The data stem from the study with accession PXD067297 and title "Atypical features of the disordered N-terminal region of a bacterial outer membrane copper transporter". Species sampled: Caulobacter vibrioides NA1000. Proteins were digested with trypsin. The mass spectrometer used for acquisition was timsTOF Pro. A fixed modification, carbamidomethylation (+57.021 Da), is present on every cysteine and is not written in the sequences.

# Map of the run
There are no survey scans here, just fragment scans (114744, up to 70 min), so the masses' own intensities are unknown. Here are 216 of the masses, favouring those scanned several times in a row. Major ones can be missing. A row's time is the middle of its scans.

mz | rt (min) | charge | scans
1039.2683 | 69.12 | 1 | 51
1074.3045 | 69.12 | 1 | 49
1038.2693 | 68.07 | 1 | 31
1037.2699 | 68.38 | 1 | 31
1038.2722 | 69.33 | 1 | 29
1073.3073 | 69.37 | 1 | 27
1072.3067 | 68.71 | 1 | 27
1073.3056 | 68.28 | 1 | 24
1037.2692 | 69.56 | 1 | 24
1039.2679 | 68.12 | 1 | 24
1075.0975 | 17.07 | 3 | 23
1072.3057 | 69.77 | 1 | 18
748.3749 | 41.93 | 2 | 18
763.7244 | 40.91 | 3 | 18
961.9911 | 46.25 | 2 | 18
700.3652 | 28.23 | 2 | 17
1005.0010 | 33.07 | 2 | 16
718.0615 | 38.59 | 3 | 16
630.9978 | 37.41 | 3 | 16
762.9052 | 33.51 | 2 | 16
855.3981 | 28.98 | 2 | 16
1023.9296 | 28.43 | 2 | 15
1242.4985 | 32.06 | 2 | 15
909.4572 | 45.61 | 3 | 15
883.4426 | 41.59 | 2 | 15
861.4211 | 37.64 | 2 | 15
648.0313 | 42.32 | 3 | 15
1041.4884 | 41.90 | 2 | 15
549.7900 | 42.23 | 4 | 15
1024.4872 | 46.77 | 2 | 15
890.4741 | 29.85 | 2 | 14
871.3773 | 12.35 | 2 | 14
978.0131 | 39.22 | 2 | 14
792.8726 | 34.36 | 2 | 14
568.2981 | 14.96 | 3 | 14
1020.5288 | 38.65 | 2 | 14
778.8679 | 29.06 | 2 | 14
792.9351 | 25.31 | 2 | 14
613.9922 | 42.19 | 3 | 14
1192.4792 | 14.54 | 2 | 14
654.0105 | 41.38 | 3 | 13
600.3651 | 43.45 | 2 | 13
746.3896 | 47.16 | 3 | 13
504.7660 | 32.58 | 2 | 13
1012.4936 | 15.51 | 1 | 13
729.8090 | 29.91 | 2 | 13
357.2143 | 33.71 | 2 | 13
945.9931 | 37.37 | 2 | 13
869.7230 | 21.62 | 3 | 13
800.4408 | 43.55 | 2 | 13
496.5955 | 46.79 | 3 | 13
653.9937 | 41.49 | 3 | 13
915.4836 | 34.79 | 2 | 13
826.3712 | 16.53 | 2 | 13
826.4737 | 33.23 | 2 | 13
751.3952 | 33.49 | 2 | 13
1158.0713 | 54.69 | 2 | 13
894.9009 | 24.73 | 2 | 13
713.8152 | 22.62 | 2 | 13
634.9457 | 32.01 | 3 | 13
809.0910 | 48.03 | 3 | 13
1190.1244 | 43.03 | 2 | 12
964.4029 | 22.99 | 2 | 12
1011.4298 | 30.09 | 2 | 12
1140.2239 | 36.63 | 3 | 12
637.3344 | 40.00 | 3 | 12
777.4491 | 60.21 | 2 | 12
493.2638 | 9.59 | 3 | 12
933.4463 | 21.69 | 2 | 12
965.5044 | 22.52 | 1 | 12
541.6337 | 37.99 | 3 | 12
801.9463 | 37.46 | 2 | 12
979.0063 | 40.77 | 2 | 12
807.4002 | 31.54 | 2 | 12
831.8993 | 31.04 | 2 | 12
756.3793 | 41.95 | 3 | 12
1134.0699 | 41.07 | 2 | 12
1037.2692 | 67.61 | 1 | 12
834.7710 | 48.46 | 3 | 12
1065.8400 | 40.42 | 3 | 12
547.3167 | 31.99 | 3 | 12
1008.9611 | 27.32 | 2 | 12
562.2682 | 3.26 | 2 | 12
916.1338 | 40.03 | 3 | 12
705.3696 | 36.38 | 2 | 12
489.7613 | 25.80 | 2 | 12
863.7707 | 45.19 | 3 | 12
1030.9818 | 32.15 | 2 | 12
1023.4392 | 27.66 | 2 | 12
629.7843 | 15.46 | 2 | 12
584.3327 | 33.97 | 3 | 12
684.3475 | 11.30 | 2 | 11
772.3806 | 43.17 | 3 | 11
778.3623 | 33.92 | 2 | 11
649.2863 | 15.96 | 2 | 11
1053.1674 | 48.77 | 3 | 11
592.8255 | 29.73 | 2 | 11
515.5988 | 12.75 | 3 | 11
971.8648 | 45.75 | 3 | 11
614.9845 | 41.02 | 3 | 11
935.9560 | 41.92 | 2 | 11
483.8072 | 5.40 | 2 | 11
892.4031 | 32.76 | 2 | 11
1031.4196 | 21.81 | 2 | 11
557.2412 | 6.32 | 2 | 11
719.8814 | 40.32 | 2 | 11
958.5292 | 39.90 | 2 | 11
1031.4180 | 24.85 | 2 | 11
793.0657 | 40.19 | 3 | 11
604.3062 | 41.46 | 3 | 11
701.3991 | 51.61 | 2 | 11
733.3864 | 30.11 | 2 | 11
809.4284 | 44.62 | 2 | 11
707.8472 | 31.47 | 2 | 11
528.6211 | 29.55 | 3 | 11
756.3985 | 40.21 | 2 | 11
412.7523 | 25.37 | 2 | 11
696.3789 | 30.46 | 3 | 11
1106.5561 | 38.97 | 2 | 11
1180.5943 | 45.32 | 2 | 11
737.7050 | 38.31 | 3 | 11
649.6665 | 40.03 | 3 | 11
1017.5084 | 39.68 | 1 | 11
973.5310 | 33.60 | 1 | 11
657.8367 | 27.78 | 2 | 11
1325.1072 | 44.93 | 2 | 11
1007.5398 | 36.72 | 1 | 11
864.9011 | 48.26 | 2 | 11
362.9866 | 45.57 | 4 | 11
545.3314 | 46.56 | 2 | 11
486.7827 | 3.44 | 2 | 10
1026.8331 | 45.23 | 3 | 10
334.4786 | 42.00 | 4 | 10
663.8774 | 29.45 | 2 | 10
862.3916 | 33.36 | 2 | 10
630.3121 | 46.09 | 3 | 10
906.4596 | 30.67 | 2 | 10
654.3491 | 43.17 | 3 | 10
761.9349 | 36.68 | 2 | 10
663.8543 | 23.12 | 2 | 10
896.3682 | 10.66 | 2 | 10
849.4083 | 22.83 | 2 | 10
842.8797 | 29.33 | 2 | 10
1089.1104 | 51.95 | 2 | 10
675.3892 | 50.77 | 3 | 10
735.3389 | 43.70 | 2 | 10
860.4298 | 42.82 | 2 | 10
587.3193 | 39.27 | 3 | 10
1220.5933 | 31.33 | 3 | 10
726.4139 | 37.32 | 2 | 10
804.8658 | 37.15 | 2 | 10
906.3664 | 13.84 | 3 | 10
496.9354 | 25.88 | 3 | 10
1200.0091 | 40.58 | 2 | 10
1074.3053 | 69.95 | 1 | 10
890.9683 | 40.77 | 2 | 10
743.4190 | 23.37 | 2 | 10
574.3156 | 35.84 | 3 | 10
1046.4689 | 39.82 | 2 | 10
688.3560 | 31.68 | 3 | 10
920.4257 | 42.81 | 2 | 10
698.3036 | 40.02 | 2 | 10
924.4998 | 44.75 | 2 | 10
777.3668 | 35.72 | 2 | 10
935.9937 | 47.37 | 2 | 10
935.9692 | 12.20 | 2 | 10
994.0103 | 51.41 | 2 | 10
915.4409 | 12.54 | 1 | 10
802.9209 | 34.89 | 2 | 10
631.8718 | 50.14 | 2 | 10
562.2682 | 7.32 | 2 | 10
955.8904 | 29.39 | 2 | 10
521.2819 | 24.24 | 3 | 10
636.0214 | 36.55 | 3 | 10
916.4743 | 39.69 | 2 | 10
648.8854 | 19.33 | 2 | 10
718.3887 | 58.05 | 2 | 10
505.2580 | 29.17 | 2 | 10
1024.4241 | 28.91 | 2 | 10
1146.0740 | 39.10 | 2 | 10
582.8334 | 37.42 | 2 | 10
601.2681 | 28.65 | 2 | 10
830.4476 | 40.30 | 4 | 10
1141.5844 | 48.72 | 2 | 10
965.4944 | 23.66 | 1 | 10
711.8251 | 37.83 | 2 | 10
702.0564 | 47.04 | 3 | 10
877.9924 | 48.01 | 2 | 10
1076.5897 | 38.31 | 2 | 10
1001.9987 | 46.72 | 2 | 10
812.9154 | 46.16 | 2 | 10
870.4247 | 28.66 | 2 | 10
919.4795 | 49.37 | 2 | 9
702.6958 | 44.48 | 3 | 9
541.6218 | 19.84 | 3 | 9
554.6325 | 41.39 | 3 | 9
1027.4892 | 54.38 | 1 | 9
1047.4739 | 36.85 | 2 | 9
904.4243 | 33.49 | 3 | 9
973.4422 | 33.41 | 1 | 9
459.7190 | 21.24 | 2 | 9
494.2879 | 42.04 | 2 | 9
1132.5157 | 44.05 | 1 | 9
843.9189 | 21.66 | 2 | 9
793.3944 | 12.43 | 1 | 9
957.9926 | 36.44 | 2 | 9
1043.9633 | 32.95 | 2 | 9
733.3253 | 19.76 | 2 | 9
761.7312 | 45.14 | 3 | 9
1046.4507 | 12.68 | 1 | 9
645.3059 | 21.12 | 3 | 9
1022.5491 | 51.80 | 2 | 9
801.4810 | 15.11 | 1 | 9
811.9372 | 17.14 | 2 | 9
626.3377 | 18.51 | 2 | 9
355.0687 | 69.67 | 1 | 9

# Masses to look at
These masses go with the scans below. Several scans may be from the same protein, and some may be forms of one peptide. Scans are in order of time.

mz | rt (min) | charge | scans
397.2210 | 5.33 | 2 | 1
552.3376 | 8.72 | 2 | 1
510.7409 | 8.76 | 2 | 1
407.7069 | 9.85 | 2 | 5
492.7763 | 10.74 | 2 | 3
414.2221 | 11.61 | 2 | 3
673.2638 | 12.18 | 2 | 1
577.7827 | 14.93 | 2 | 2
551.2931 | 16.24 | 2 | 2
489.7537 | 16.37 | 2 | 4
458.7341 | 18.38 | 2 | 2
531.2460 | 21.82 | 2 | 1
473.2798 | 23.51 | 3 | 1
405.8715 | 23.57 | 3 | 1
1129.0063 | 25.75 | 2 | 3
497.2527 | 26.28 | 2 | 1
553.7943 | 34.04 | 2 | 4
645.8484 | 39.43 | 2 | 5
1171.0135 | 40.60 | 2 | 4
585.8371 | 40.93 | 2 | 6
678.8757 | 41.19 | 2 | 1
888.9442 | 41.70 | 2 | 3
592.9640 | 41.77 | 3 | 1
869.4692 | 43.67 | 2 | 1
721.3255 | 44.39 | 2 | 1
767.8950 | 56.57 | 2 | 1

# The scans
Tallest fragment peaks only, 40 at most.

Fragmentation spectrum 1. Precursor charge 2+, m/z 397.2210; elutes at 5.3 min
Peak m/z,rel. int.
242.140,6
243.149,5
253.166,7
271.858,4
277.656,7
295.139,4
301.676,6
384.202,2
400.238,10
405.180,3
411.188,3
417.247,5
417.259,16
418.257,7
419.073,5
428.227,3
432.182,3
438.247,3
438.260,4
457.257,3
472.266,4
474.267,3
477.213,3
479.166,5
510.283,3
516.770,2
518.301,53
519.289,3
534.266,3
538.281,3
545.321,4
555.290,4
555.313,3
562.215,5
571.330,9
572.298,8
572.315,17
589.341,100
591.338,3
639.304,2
Leading candidate: GFATNKR
Confidence in the match: high
Interpreted peaks: y3-NH3 = 400.24 | y3 = 417.26 | y4 = 518.30 | y5-H2O = 571.33 | y5-NH3 = 572.32 | y5 = 589.34

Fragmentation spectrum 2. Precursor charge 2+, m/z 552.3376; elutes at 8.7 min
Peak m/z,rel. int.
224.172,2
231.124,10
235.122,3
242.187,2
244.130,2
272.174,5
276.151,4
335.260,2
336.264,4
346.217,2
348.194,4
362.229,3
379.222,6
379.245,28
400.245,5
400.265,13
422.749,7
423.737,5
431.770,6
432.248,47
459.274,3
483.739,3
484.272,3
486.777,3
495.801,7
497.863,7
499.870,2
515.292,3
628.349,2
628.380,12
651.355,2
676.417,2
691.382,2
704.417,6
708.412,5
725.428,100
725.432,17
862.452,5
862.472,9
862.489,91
Leading candidate: IKHPLDKPR
Confidence in the match: very high
Interpreted peaks: b2-H2O = 224.17 | b2 = 242.19 | int. DK = 244.13 | y2 = 272.17 | b3 = 379.25 | y3 = 400.27 | y7-H2O²⁺ = 422.75 | b4-NH3 = 459.27 | y8²⁺ = 495.80 | y4 = 515.29 | y5 = 628.38 | a6 = 676.42 | b6 = 704.42 | y6-NH3 = 708.41 | y6 = 725.43 | y7 = 862.49

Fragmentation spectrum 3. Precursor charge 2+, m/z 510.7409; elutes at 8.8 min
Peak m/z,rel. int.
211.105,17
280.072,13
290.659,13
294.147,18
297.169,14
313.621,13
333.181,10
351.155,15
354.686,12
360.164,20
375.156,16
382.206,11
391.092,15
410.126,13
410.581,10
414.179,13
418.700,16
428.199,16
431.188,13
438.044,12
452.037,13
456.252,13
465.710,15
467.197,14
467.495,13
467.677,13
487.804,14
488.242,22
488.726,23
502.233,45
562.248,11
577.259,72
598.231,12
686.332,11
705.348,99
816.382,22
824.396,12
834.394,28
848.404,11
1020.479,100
Leading candidate: WEKEDTGR
Confidence in the match: high
Interpreted peaks: y4-NH3 = 431.19 | precursor-NH3²⁺ = 502.23 | y5 = 577.26 | y6 = 705.35 | y7-H2O = 816.38 | y7 = 834.39 | precursor = 1020.48

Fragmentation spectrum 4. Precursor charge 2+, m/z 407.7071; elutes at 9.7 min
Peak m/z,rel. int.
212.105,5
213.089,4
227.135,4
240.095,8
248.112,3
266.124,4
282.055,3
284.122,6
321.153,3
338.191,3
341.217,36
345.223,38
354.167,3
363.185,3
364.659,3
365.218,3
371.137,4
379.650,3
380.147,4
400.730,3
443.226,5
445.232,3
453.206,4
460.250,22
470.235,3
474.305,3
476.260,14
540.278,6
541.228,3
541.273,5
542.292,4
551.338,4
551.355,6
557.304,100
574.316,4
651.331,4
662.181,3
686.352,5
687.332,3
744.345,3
Leading candidate: QEPDAVR
Confidence in the match: very high
Interpreted peaks: int. PD = 213.09 | b2-H2O = 240.10 | int. PDA = 284.12 | y3 = 345.22 | y4-NH3 = 443.23 | y4 = 460.25 | y5-NH3 = 540.28 | b5 = 541.23 | y5 = 557.30 | y6 = 686.35

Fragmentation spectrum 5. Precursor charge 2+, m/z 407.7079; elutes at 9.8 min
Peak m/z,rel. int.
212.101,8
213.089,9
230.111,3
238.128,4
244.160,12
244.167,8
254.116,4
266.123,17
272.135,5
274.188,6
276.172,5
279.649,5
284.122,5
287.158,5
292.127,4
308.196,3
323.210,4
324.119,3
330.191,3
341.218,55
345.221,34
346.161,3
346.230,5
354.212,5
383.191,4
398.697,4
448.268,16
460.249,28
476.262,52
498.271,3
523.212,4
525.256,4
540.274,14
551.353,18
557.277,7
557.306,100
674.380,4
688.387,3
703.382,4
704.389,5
The same precursor as scan 4 and at about the same time. Recurring here: that scan's y3, y4 and y5.
Leading candidate: QEPDAVR
Confidence in the match: high
Interpreted peaks: a2 = 230.11 | y2 = 274.19 | int. PDA = 284.12 | y3 = 345.22 | int. PDAV = 383.19 | precursor-H2O²⁺ = 398.70 | y4 = 460.25 | b5-H2O = 523.21 | y5-NH3 = 540.27 | y5 = 557.31

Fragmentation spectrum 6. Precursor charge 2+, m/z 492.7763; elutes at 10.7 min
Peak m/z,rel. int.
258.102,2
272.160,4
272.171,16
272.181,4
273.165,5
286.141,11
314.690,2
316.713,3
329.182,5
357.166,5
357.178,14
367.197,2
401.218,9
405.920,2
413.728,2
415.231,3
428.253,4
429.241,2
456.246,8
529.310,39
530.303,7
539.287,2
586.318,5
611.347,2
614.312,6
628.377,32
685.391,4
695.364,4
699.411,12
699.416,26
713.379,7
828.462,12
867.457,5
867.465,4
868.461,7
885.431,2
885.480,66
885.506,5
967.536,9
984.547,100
Leading candidate: VGEAVKEPR
Confidence in the match: very high
Interpreted peaks: y2 = 272.17 | b3 = 286.14 | y5²⁺ = 314.69 | a4 = 329.18 | b4 = 357.18 | y3 = 401.22 | a5 = 428.25 | b5 = 456.25 | y4 = 529.31 | y5-NH3 = 611.35 | y5 = 628.38 | a7 = 685.39 | b7-H2O = 695.36 | y6 = 699.42 | b7 = 713.38 | y7 = 828.46 | y8-H2O = 867.47 | y8-NH3 = 868.46 | y8 = 885.48 | precursor = 984.55

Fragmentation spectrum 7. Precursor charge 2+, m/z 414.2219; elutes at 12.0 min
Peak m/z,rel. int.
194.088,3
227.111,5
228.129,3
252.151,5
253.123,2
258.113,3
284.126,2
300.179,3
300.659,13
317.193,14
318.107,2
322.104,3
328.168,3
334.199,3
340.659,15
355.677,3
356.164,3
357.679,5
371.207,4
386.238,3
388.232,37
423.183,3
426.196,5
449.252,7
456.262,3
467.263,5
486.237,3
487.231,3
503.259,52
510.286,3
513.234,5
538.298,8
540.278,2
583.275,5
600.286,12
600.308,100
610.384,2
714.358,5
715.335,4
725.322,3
Leading candidate: LNPDAAAR
Confidence in the match: very high
Interpreted peaks: int. PDA = 284.13 | y6²⁺ = 300.66 | y3 = 317.19 | y7²⁺ = 357.68 | y4-NH3 = 371.21 | y4 = 388.23 | b4-NH3 = 423.18 | int. PDAAA = 426.20 | y5-NH3 = 486.24 | y5 = 503.26 | y6-NH3 = 583.28 | y6 = 600.31 | y7 = 714.36

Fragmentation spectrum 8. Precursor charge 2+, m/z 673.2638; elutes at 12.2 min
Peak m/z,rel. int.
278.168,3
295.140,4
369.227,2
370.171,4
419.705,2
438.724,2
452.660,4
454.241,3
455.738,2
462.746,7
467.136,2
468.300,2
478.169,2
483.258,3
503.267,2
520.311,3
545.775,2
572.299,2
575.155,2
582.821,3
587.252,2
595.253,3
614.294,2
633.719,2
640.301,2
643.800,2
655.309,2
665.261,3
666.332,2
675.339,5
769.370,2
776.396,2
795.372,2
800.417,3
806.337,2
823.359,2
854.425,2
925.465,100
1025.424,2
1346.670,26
Leading candidate: no peptide assigned

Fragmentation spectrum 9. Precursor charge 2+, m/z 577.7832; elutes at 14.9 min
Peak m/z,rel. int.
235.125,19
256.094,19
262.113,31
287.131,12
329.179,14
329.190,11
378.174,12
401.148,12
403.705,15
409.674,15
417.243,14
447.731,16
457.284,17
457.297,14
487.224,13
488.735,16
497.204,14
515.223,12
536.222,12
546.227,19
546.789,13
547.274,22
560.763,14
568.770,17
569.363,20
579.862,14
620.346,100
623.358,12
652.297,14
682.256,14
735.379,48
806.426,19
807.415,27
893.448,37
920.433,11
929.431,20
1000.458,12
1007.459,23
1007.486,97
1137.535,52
Leading candidate: FNSADYKGPR
Confidence in the match: very high
Interpreted peaks: b2 = 262.11 | y3 = 329.19 | y7²⁺ = 403.71 | y4 = 457.28 | precursor-H2O²⁺ = 568.77 | y5 = 620.35 | y6 = 735.38 | y7 = 806.43 | y8 = 893.45 | y9 = 1007.49

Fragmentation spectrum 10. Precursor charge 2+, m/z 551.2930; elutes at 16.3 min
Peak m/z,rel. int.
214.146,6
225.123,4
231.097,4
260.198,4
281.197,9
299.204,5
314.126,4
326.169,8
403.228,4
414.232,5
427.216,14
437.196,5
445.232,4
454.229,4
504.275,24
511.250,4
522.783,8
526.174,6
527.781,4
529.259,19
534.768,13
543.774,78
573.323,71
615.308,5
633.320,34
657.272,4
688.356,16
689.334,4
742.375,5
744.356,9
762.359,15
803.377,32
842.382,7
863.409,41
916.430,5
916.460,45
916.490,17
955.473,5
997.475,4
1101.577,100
Leading candidate: GKIDDPSELK
Confidence in the match: very high
Interpreted peaks: y2 = 260.20 | b3-H2O = 281.20 | b3 = 299.20 | b4 = 414.23 | int. PSEL = 427.22 | b5-H2O = 511.25 | y9²⁺ = 522.78 | b5 = 529.26 | y5 = 573.32 | y6 = 688.36 | y7 = 803.38 | b8 = 842.38 | y8 = 916.46 | b9 = 955.47 | precursor = 1101.58

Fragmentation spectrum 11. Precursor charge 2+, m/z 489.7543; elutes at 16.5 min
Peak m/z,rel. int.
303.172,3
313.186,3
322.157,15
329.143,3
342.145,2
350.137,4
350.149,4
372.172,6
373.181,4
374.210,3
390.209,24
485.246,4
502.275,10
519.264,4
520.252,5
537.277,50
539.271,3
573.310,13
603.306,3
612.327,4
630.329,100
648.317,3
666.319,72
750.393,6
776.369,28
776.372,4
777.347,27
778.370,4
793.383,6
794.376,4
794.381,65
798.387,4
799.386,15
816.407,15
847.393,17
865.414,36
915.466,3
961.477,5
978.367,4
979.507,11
Leading candidate: LAQEFSQR
Confidence in the match: very high
Interpreted peaks: b3 = 313.19 | int. AQE = 329.14 | y3-NH3 = 373.18 | y3 = 390.21 | y4-H2O = 519.26 | y4-NH3 = 520.25 | y4 = 537.28 | y5 = 666.32 | y6-H2O = 776.37 | y6-NH3 = 777.35 | y6 = 794.38 | y7 = 865.41
Further peaks fit a co-eluting peptide: YWGAQAQR/2 at m/z 490.24, with b2 = 350.15 | y4 = 502.28 | y5 = 573.31 | y6 = 630.33 | y7 = 816.41

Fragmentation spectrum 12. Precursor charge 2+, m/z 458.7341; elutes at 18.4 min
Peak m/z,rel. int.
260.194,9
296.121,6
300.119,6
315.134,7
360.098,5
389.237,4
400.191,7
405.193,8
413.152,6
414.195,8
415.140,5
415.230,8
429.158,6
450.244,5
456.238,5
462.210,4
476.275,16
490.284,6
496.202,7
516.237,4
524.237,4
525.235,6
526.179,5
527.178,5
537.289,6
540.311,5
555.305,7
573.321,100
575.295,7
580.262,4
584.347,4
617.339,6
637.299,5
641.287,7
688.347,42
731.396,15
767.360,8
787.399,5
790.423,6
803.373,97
Against scan 10, the neutral mass is about 185.12 Da lighter. Recurring here: scan 10's y2, y5, y6 and y7.
Leading candidate: IDDPSELK
Confidence in the match: very high
Interpreted peaks: y2 = 260.19 | int. DPS = 300.12 | y3 = 389.24 | int. DPSE = 429.16 | y5-H2O = 555.31 | y5 = 573.32 | y6 = 688.35 | y7 = 803.37

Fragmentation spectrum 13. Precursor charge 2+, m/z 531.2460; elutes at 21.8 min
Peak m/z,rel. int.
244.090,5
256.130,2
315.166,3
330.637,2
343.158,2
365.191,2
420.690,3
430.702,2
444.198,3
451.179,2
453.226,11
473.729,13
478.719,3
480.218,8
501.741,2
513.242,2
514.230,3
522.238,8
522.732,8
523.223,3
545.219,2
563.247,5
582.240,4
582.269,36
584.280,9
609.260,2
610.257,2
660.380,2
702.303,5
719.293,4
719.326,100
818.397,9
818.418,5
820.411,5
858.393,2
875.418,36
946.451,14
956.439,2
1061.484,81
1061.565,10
Leading candidate: DAGVHEFMR
Confidence in the match: very high
Interpreted peaks: b3 = 244.09 | a4 = 315.17 | b4 = 343.16 | int. AGVH = 365.19 | y3 = 453.23 | y8²⁺ = 473.73 | b5 = 480.22 | int. VHEF = 513.24 | precursor-H2O²⁺ = 522.24 | precursor-NH3²⁺ = 522.73 | int. HEFM = 545.22 | y4 = 582.27 | b6 = 609.26 | y5-NH3 = 702.30 | y5 = 719.33 | y6 = 818.40 | y7-NH3 = 858.39 | y7 = 875.42 | y8 = 946.45 | precursor = 1061.48

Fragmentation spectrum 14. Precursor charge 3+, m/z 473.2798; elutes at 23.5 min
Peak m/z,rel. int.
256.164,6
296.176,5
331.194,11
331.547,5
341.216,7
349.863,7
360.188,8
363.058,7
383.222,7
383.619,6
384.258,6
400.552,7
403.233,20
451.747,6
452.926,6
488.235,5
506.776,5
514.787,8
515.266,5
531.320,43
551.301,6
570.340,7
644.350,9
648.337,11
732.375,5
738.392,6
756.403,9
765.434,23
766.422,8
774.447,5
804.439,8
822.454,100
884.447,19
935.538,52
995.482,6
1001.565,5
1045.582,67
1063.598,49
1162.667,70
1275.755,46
Leading candidate: AALVQIGPHKIDR
Confidence in the match: very high
Interpreted peaks: b3 = 256.16 | int. LVQ = 341.22 | y6²⁺ = 383.22 | y3 = 403.23 | y4 = 531.32 | y6 = 765.43 | y7-H2O = 804.44 | y7 = 822.45 | y8 = 935.54 | y9-H2O = 1045.58 | y9 = 1063.60 | y10 = 1162.67 | y11 = 1275.76

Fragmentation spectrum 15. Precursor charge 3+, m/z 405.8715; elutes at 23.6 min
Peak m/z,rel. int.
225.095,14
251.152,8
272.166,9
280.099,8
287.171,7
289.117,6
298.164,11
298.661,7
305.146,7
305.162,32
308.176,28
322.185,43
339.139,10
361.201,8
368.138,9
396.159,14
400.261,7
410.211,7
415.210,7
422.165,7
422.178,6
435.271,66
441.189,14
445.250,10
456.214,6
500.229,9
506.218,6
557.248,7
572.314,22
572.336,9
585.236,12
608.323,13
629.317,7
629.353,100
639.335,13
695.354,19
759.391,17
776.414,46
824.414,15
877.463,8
Leading candidate: SHNTFGHLFR
Confidence in the match: very high
Interpreted peaks: b2 = 225.10 | y2-NH3 = 305.16 | y2 = 322.19 | b3 = 339.14 | b4-H2O = 422.18 | y3 = 435.27 | y4 = 572.34 | y5 = 629.35 | y6-NH3 = 759.39 | y6 = 776.41 | y7 = 877.46

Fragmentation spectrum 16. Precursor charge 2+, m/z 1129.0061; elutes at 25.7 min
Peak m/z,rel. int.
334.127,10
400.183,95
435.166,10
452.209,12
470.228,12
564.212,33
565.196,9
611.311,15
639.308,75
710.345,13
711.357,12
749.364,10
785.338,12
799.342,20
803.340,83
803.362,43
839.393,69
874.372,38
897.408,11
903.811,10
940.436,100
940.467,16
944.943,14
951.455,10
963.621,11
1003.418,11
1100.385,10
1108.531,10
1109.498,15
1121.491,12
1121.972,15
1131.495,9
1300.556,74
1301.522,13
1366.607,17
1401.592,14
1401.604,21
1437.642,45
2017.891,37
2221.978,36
Leading candidate: unidentified

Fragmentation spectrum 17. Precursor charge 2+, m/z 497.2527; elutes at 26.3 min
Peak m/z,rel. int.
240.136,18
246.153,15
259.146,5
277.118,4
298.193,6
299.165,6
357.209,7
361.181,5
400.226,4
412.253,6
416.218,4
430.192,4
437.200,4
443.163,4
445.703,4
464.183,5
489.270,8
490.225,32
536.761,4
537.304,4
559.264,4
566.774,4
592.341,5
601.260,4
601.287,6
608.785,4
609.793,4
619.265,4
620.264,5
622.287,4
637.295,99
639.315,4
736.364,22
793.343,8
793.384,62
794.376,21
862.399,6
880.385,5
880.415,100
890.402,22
Leading candidate: LSGVFEDAR
Confidence in the match: very high
Interpreted peaks: b3-H2O = 240.14 | y2 = 246.15 | int. FE = 277.12 | b4 = 357.21 | y3 = 361.18 | y4 = 490.23 | y5-NH3 = 620.26 | y5 = 637.30 | y6 = 736.36 | y7 = 793.38 | y8-H2O = 862.40 | y8 = 880.42

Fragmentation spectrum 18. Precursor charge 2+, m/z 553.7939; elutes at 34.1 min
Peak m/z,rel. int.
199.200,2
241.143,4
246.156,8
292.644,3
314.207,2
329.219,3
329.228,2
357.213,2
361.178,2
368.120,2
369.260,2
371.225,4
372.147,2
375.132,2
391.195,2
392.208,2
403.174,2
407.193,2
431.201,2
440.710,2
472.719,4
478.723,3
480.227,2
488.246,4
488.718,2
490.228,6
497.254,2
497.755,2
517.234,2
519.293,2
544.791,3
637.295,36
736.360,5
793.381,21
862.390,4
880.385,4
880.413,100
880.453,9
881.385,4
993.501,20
Against scan 17, the neutral mass is about 113.08 Da heavier. Shared peaks include that scan's y2, y3, y4, y5, y6, y7 and y8.
Leading candidate: ILSGVFEDAR
Confidence in the match: very high
Interpreted peaks: y2 = 246.16 | b3 = 314.21 | int. LSGV = 357.21 | y3 = 361.18 | b4 = 371.23 | int. SGVF = 391.20 | y8²⁺ = 440.71 | y9-H2O²⁺ = 488.25 | y4 = 490.23 | y9²⁺ = 497.25 | y9²⁺ isotope = 497.76 | precursor-H2O²⁺ = 544.79 | y5 = 637.30 | y6 = 736.36 | y7 = 793.38 | y8-H2O = 862.39 | y8 = 880.41 | y9 = 993.50

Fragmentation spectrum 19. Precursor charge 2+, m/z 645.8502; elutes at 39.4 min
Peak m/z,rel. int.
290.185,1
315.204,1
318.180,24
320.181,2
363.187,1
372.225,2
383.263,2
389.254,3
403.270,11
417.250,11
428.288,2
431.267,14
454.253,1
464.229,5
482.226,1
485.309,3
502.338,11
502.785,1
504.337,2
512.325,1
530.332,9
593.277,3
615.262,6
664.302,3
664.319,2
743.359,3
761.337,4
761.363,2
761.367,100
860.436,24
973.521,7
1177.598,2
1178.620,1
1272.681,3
Leading candidate: LGFLVPAETTDK
Confidence in the match: very high
Interpreted peaks: a3 = 290.19 | b3 = 318.18 | y3 = 363.19 | a4 = 403.27 | int. GFLV = 417.25 | b4 = 431.27 | y4 = 464.23 | a5 = 502.34 | b5-H2O = 512.33 | b5 = 530.33 | y5 = 593.28 | int. PAETTD = 615.26 | y6 = 664.32 | y7-H2O = 743.36 | y7 = 761.37 | y8 = 860.44 | y9 = 973.52 | y11 = 1177.60

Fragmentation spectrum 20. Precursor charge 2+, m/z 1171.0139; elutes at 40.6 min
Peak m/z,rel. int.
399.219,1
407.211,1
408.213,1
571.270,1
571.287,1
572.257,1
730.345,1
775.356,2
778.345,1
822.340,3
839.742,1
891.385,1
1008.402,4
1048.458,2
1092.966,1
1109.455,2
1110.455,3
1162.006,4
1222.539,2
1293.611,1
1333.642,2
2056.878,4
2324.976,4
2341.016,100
Leading candidate: GVEIGDGFDSAALTGEDNADTMR
Confidence in the match: high
Interpreted peaks: b4 = 399.22 | y3 = 407.21 | b6 = 571.27 | b8 = 775.36 | y7 = 822.34 | y9 = 1008.40 | b11 = 1048.46 | y21²⁺ = 1092.97 | y10 = 1109.46 | y10 isotope = 1110.46 | precursor-H2O²⁺ = 1162.01 | y11 = 1222.54 | b14 = 1333.64 | precursor = 2341.02

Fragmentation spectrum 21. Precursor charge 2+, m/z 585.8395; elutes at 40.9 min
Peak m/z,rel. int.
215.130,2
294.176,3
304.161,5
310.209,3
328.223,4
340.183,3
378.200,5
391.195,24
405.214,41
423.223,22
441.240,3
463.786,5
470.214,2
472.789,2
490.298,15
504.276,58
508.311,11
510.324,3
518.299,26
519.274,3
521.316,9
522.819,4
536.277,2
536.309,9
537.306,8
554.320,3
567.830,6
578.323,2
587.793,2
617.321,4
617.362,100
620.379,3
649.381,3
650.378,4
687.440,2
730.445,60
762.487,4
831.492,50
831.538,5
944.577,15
Leading candidate: EPITIILSER
Confidence in the match: very high
Interpreted peaks: y2 = 304.16 | int. ITI-H2O = 310.21 | int. ITI = 328.22 | b3 = 340.18 | y3 = 391.20 | b4-H2O = 423.22 | b4 = 441.24 | y8-H2O²⁺ = 463.79 | y8²⁺ = 472.79 | y4 = 504.28 | y9²⁺ = 521.32 | b5-H2O = 536.31 | b5 = 554.32 | y5 = 617.36 | b6-H2O = 649.38 | y6 = 730.45 | b7-H2O = 762.49 | y7 = 831.49 | y8 = 944.58

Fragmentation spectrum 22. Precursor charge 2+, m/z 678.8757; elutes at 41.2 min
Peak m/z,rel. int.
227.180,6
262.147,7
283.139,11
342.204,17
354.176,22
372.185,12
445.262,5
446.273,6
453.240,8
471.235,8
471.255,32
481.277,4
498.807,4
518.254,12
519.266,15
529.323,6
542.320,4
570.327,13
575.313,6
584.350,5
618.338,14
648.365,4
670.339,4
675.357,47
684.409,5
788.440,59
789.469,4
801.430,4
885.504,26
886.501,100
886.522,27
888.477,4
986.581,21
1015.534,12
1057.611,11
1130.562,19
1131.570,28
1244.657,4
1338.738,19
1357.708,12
Leading candidate: ILDEPLTEALSR
Confidence in the match: very high
Interpreted peaks: b2 = 227.18 | y2 = 262.15 | b3 = 342.20 | y4 = 446.27 | b4-H2O = 453.24 | y5 = 575.31 | y8 = 886.50 | y9 = 1015.53 | y10 = 1130.56
Further peaks fit a co-eluting peptide: AGATAVVIGVSAWR/2 at m/z 679.38, with b5 = 372.19 | b6 = 471.26 | y4 = 519.27 | b7 = 570.33 | y5 = 618.34 | y6 = 675.36 | y7 = 788.44 | y9 = 986.58 | y10 = 1057.61

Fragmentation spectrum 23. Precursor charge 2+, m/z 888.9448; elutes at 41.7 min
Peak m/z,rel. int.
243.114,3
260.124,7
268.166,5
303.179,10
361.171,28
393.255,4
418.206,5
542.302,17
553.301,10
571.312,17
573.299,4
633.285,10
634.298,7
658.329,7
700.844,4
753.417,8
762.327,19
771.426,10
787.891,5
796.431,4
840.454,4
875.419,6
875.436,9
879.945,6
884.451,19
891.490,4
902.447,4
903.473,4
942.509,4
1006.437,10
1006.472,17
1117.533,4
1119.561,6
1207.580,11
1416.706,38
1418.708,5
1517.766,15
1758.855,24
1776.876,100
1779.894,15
Leading candidate: TTGTPISLMIENTDQR
Confidence in the match: very high
Interpreted peaks: b3 = 260.12 | y2 = 303.18 | b4 = 361.17 | y3 = 418.21 | int. PISLM = 542.30 | b6-H2O = 553.30 | b6 = 571.31 | y5 = 633.29 | b7 = 658.33 | b8-H2O = 753.42 | y6 = 762.33 | b8 = 771.43 | y14²⁺ = 787.89 | y7 = 875.42 | precursor-H2O²⁺ = 879.95 | b9-H2O = 884.45 | b9 = 902.45 | y8 = 1006.47 | y9 = 1119.56 | y12 = 1416.71 | y13 = 1517.77 | precursor = 1776.88

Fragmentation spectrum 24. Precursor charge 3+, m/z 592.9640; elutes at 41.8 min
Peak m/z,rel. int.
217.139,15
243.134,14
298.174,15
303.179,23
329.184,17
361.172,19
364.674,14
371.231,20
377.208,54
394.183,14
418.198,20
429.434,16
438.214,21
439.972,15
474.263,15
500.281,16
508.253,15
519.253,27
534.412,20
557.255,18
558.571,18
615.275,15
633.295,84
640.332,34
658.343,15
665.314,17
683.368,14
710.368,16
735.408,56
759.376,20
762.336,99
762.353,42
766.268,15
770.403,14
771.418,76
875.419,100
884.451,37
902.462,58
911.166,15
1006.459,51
The same neutral mass as scan 23, in a different charge state and at about the same time. Shared peaks include scan 23's b7, b8, b9, y2, y5, y6, y7 and y8.
Leading candidate: TTGTPISLMIENTDQR
Confidence in the match: very high
Interpreted peaks: int. IE = 243.13 | int. PIS = 298.17 | y2 = 303.18 | b4 = 361.17 | y7²⁺ = 438.21 | y4 = 519.25 | y5 = 633.30 | b7-H2O = 640.33 | b7 = 658.34 | y13²⁺ = 759.38 | y6 = 762.34 | b8 = 771.42 | y7 = 875.42 | b9-H2O = 884.45 | b9 = 902.46 | y8 = 1006.46

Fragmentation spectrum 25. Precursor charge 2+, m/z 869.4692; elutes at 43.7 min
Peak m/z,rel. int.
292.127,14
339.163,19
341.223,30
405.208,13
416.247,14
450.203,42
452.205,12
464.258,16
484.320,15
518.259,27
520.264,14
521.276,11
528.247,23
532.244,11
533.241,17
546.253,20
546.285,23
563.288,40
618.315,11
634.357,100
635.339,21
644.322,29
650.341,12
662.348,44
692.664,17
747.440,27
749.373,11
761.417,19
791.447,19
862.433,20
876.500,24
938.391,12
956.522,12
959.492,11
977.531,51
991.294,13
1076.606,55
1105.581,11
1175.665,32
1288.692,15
Leading candidate: GTYQIVVTEIPYQVK
Confidence in the match: very high
Interpreted peaks: int. YQ = 292.13 | b4 = 450.20 | b5-NH3 = 546.25 | b5 = 563.29 | y5 = 634.36 | b6 = 662.35 | y6 = 747.44 | b7 = 761.42 | y7 = 876.50 | y8 = 977.53 | y9 = 1076.61 | y10 = 1175.67

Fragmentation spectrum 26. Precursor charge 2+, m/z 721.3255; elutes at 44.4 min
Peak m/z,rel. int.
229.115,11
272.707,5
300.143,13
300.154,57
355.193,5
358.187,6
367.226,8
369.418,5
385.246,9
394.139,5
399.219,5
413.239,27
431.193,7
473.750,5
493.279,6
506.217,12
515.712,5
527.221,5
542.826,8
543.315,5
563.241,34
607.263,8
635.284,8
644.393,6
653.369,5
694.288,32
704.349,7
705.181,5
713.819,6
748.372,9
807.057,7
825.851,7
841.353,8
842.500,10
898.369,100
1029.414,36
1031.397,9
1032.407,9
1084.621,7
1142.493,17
Leading candidate: IDALMGFMGSEDR
Confidence in the match: very high
Interpreted peaks: b2 = 229.12 | b3 = 300.15 | a4 = 385.25 | b4 = 413.24 | int. DALM = 431.19 | y4 = 506.22 | y5 = 563.24 | y11²⁺ = 607.26 | y6 = 694.29 | b7 = 748.37 | y7 = 841.35 | y8 = 898.37 | y9 = 1029.41 | y10 = 1142.49

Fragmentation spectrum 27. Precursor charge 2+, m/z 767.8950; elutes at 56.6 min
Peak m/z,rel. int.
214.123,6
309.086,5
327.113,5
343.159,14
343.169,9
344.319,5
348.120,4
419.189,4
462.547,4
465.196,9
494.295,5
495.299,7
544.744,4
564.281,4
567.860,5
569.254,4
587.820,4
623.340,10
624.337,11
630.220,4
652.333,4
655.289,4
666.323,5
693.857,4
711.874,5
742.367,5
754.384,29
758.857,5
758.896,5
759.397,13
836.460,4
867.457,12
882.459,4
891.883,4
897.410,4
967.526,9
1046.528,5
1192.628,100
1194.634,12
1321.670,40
Leading candidate: NVEPEVLMESLFK
Confidence in the match: very high
Interpreted peaks: b3 = 343.16 | int. MES = 348.12 | y4 = 494.30 | b5 = 569.25 | y10-H2O²⁺ = 587.82 | y5 = 623.34 | y11-H2O²⁺ = 652.33 | y6 = 754.38 | precursor-H2O²⁺ = 758.90 | y7 = 867.46 | y10 = 1192.63 | y11 = 1321.67

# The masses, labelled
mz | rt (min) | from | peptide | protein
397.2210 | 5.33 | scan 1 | GFATNKR | parC
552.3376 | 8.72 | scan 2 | IKHPLDKPR | parC
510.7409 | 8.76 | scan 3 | WEKEDTGR | parC
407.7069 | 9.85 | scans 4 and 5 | QEPDAVR | aroC
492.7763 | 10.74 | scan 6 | VGEAVKEPR | cleD
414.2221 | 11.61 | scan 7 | LNPDAAAR | parC
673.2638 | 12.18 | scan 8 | not assigned | -
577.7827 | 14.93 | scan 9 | FNSADYKGPR | cleD
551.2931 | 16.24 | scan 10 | GKIDDPSELK | parC
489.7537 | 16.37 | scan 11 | LAQEFSQR | parC
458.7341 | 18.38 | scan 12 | IDDPSELK | parC
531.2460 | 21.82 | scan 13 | DAGVHEFMR | cleD
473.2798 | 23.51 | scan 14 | AALVQIGPHKIDR | aroC
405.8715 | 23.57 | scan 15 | SHNTFGHLFR | aroC
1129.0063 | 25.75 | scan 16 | not assigned | -
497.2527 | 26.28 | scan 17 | LSGVFEDAR | aroC
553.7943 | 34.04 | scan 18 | ILSGVFEDAR | aroC
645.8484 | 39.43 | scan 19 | LGFLVPAETTDK | parC
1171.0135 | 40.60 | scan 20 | GVEIGDGFDSAALTGEDNADTMR | aroC
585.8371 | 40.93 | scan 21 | EPITIILSER | parC
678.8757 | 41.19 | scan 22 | ILDEPLTEALSR | parC
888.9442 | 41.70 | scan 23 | TTGTPISLMIENTDQR | aroC
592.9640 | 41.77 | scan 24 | TTGTPISLMIENTDQR | aroC
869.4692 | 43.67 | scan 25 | GTYQIVVTEIPYQVK | parC
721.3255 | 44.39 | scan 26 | IDALMGFMGSEDR | cleD
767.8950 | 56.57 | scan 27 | NVEPEVLMESLFK | parC

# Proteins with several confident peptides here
- Scans 1, 2, 3, 7, 10, 11, 12, 19, 21, 22, 25 and 27: 12 peptides of DNA topoisomerase 4 subunit A (parC, O54478). These scans cover residues 18-29, 67-74, 102-109, 257-279, 320-332, 490-498, 527-536, 544-553, 560-571 and 749-755 of its 759 residues.
- Scans 4, 5, 14, 15, 17, 18, 20, 23 and 24: 7 peptides of Chorismate synthase (aroC, B8H3W7). These scans cover residues 2-11, 60-76, 82-97, 158-170 and 247-269 of its 372 residues.
- Scans 6, 9, 13 and 26: 4 peptides of Two-component receiver protein CleD (cleD, A0A0H3CCM2). These scans cover residues 114-122, 158-167, 216-224 and 253-265 of its 269 residues.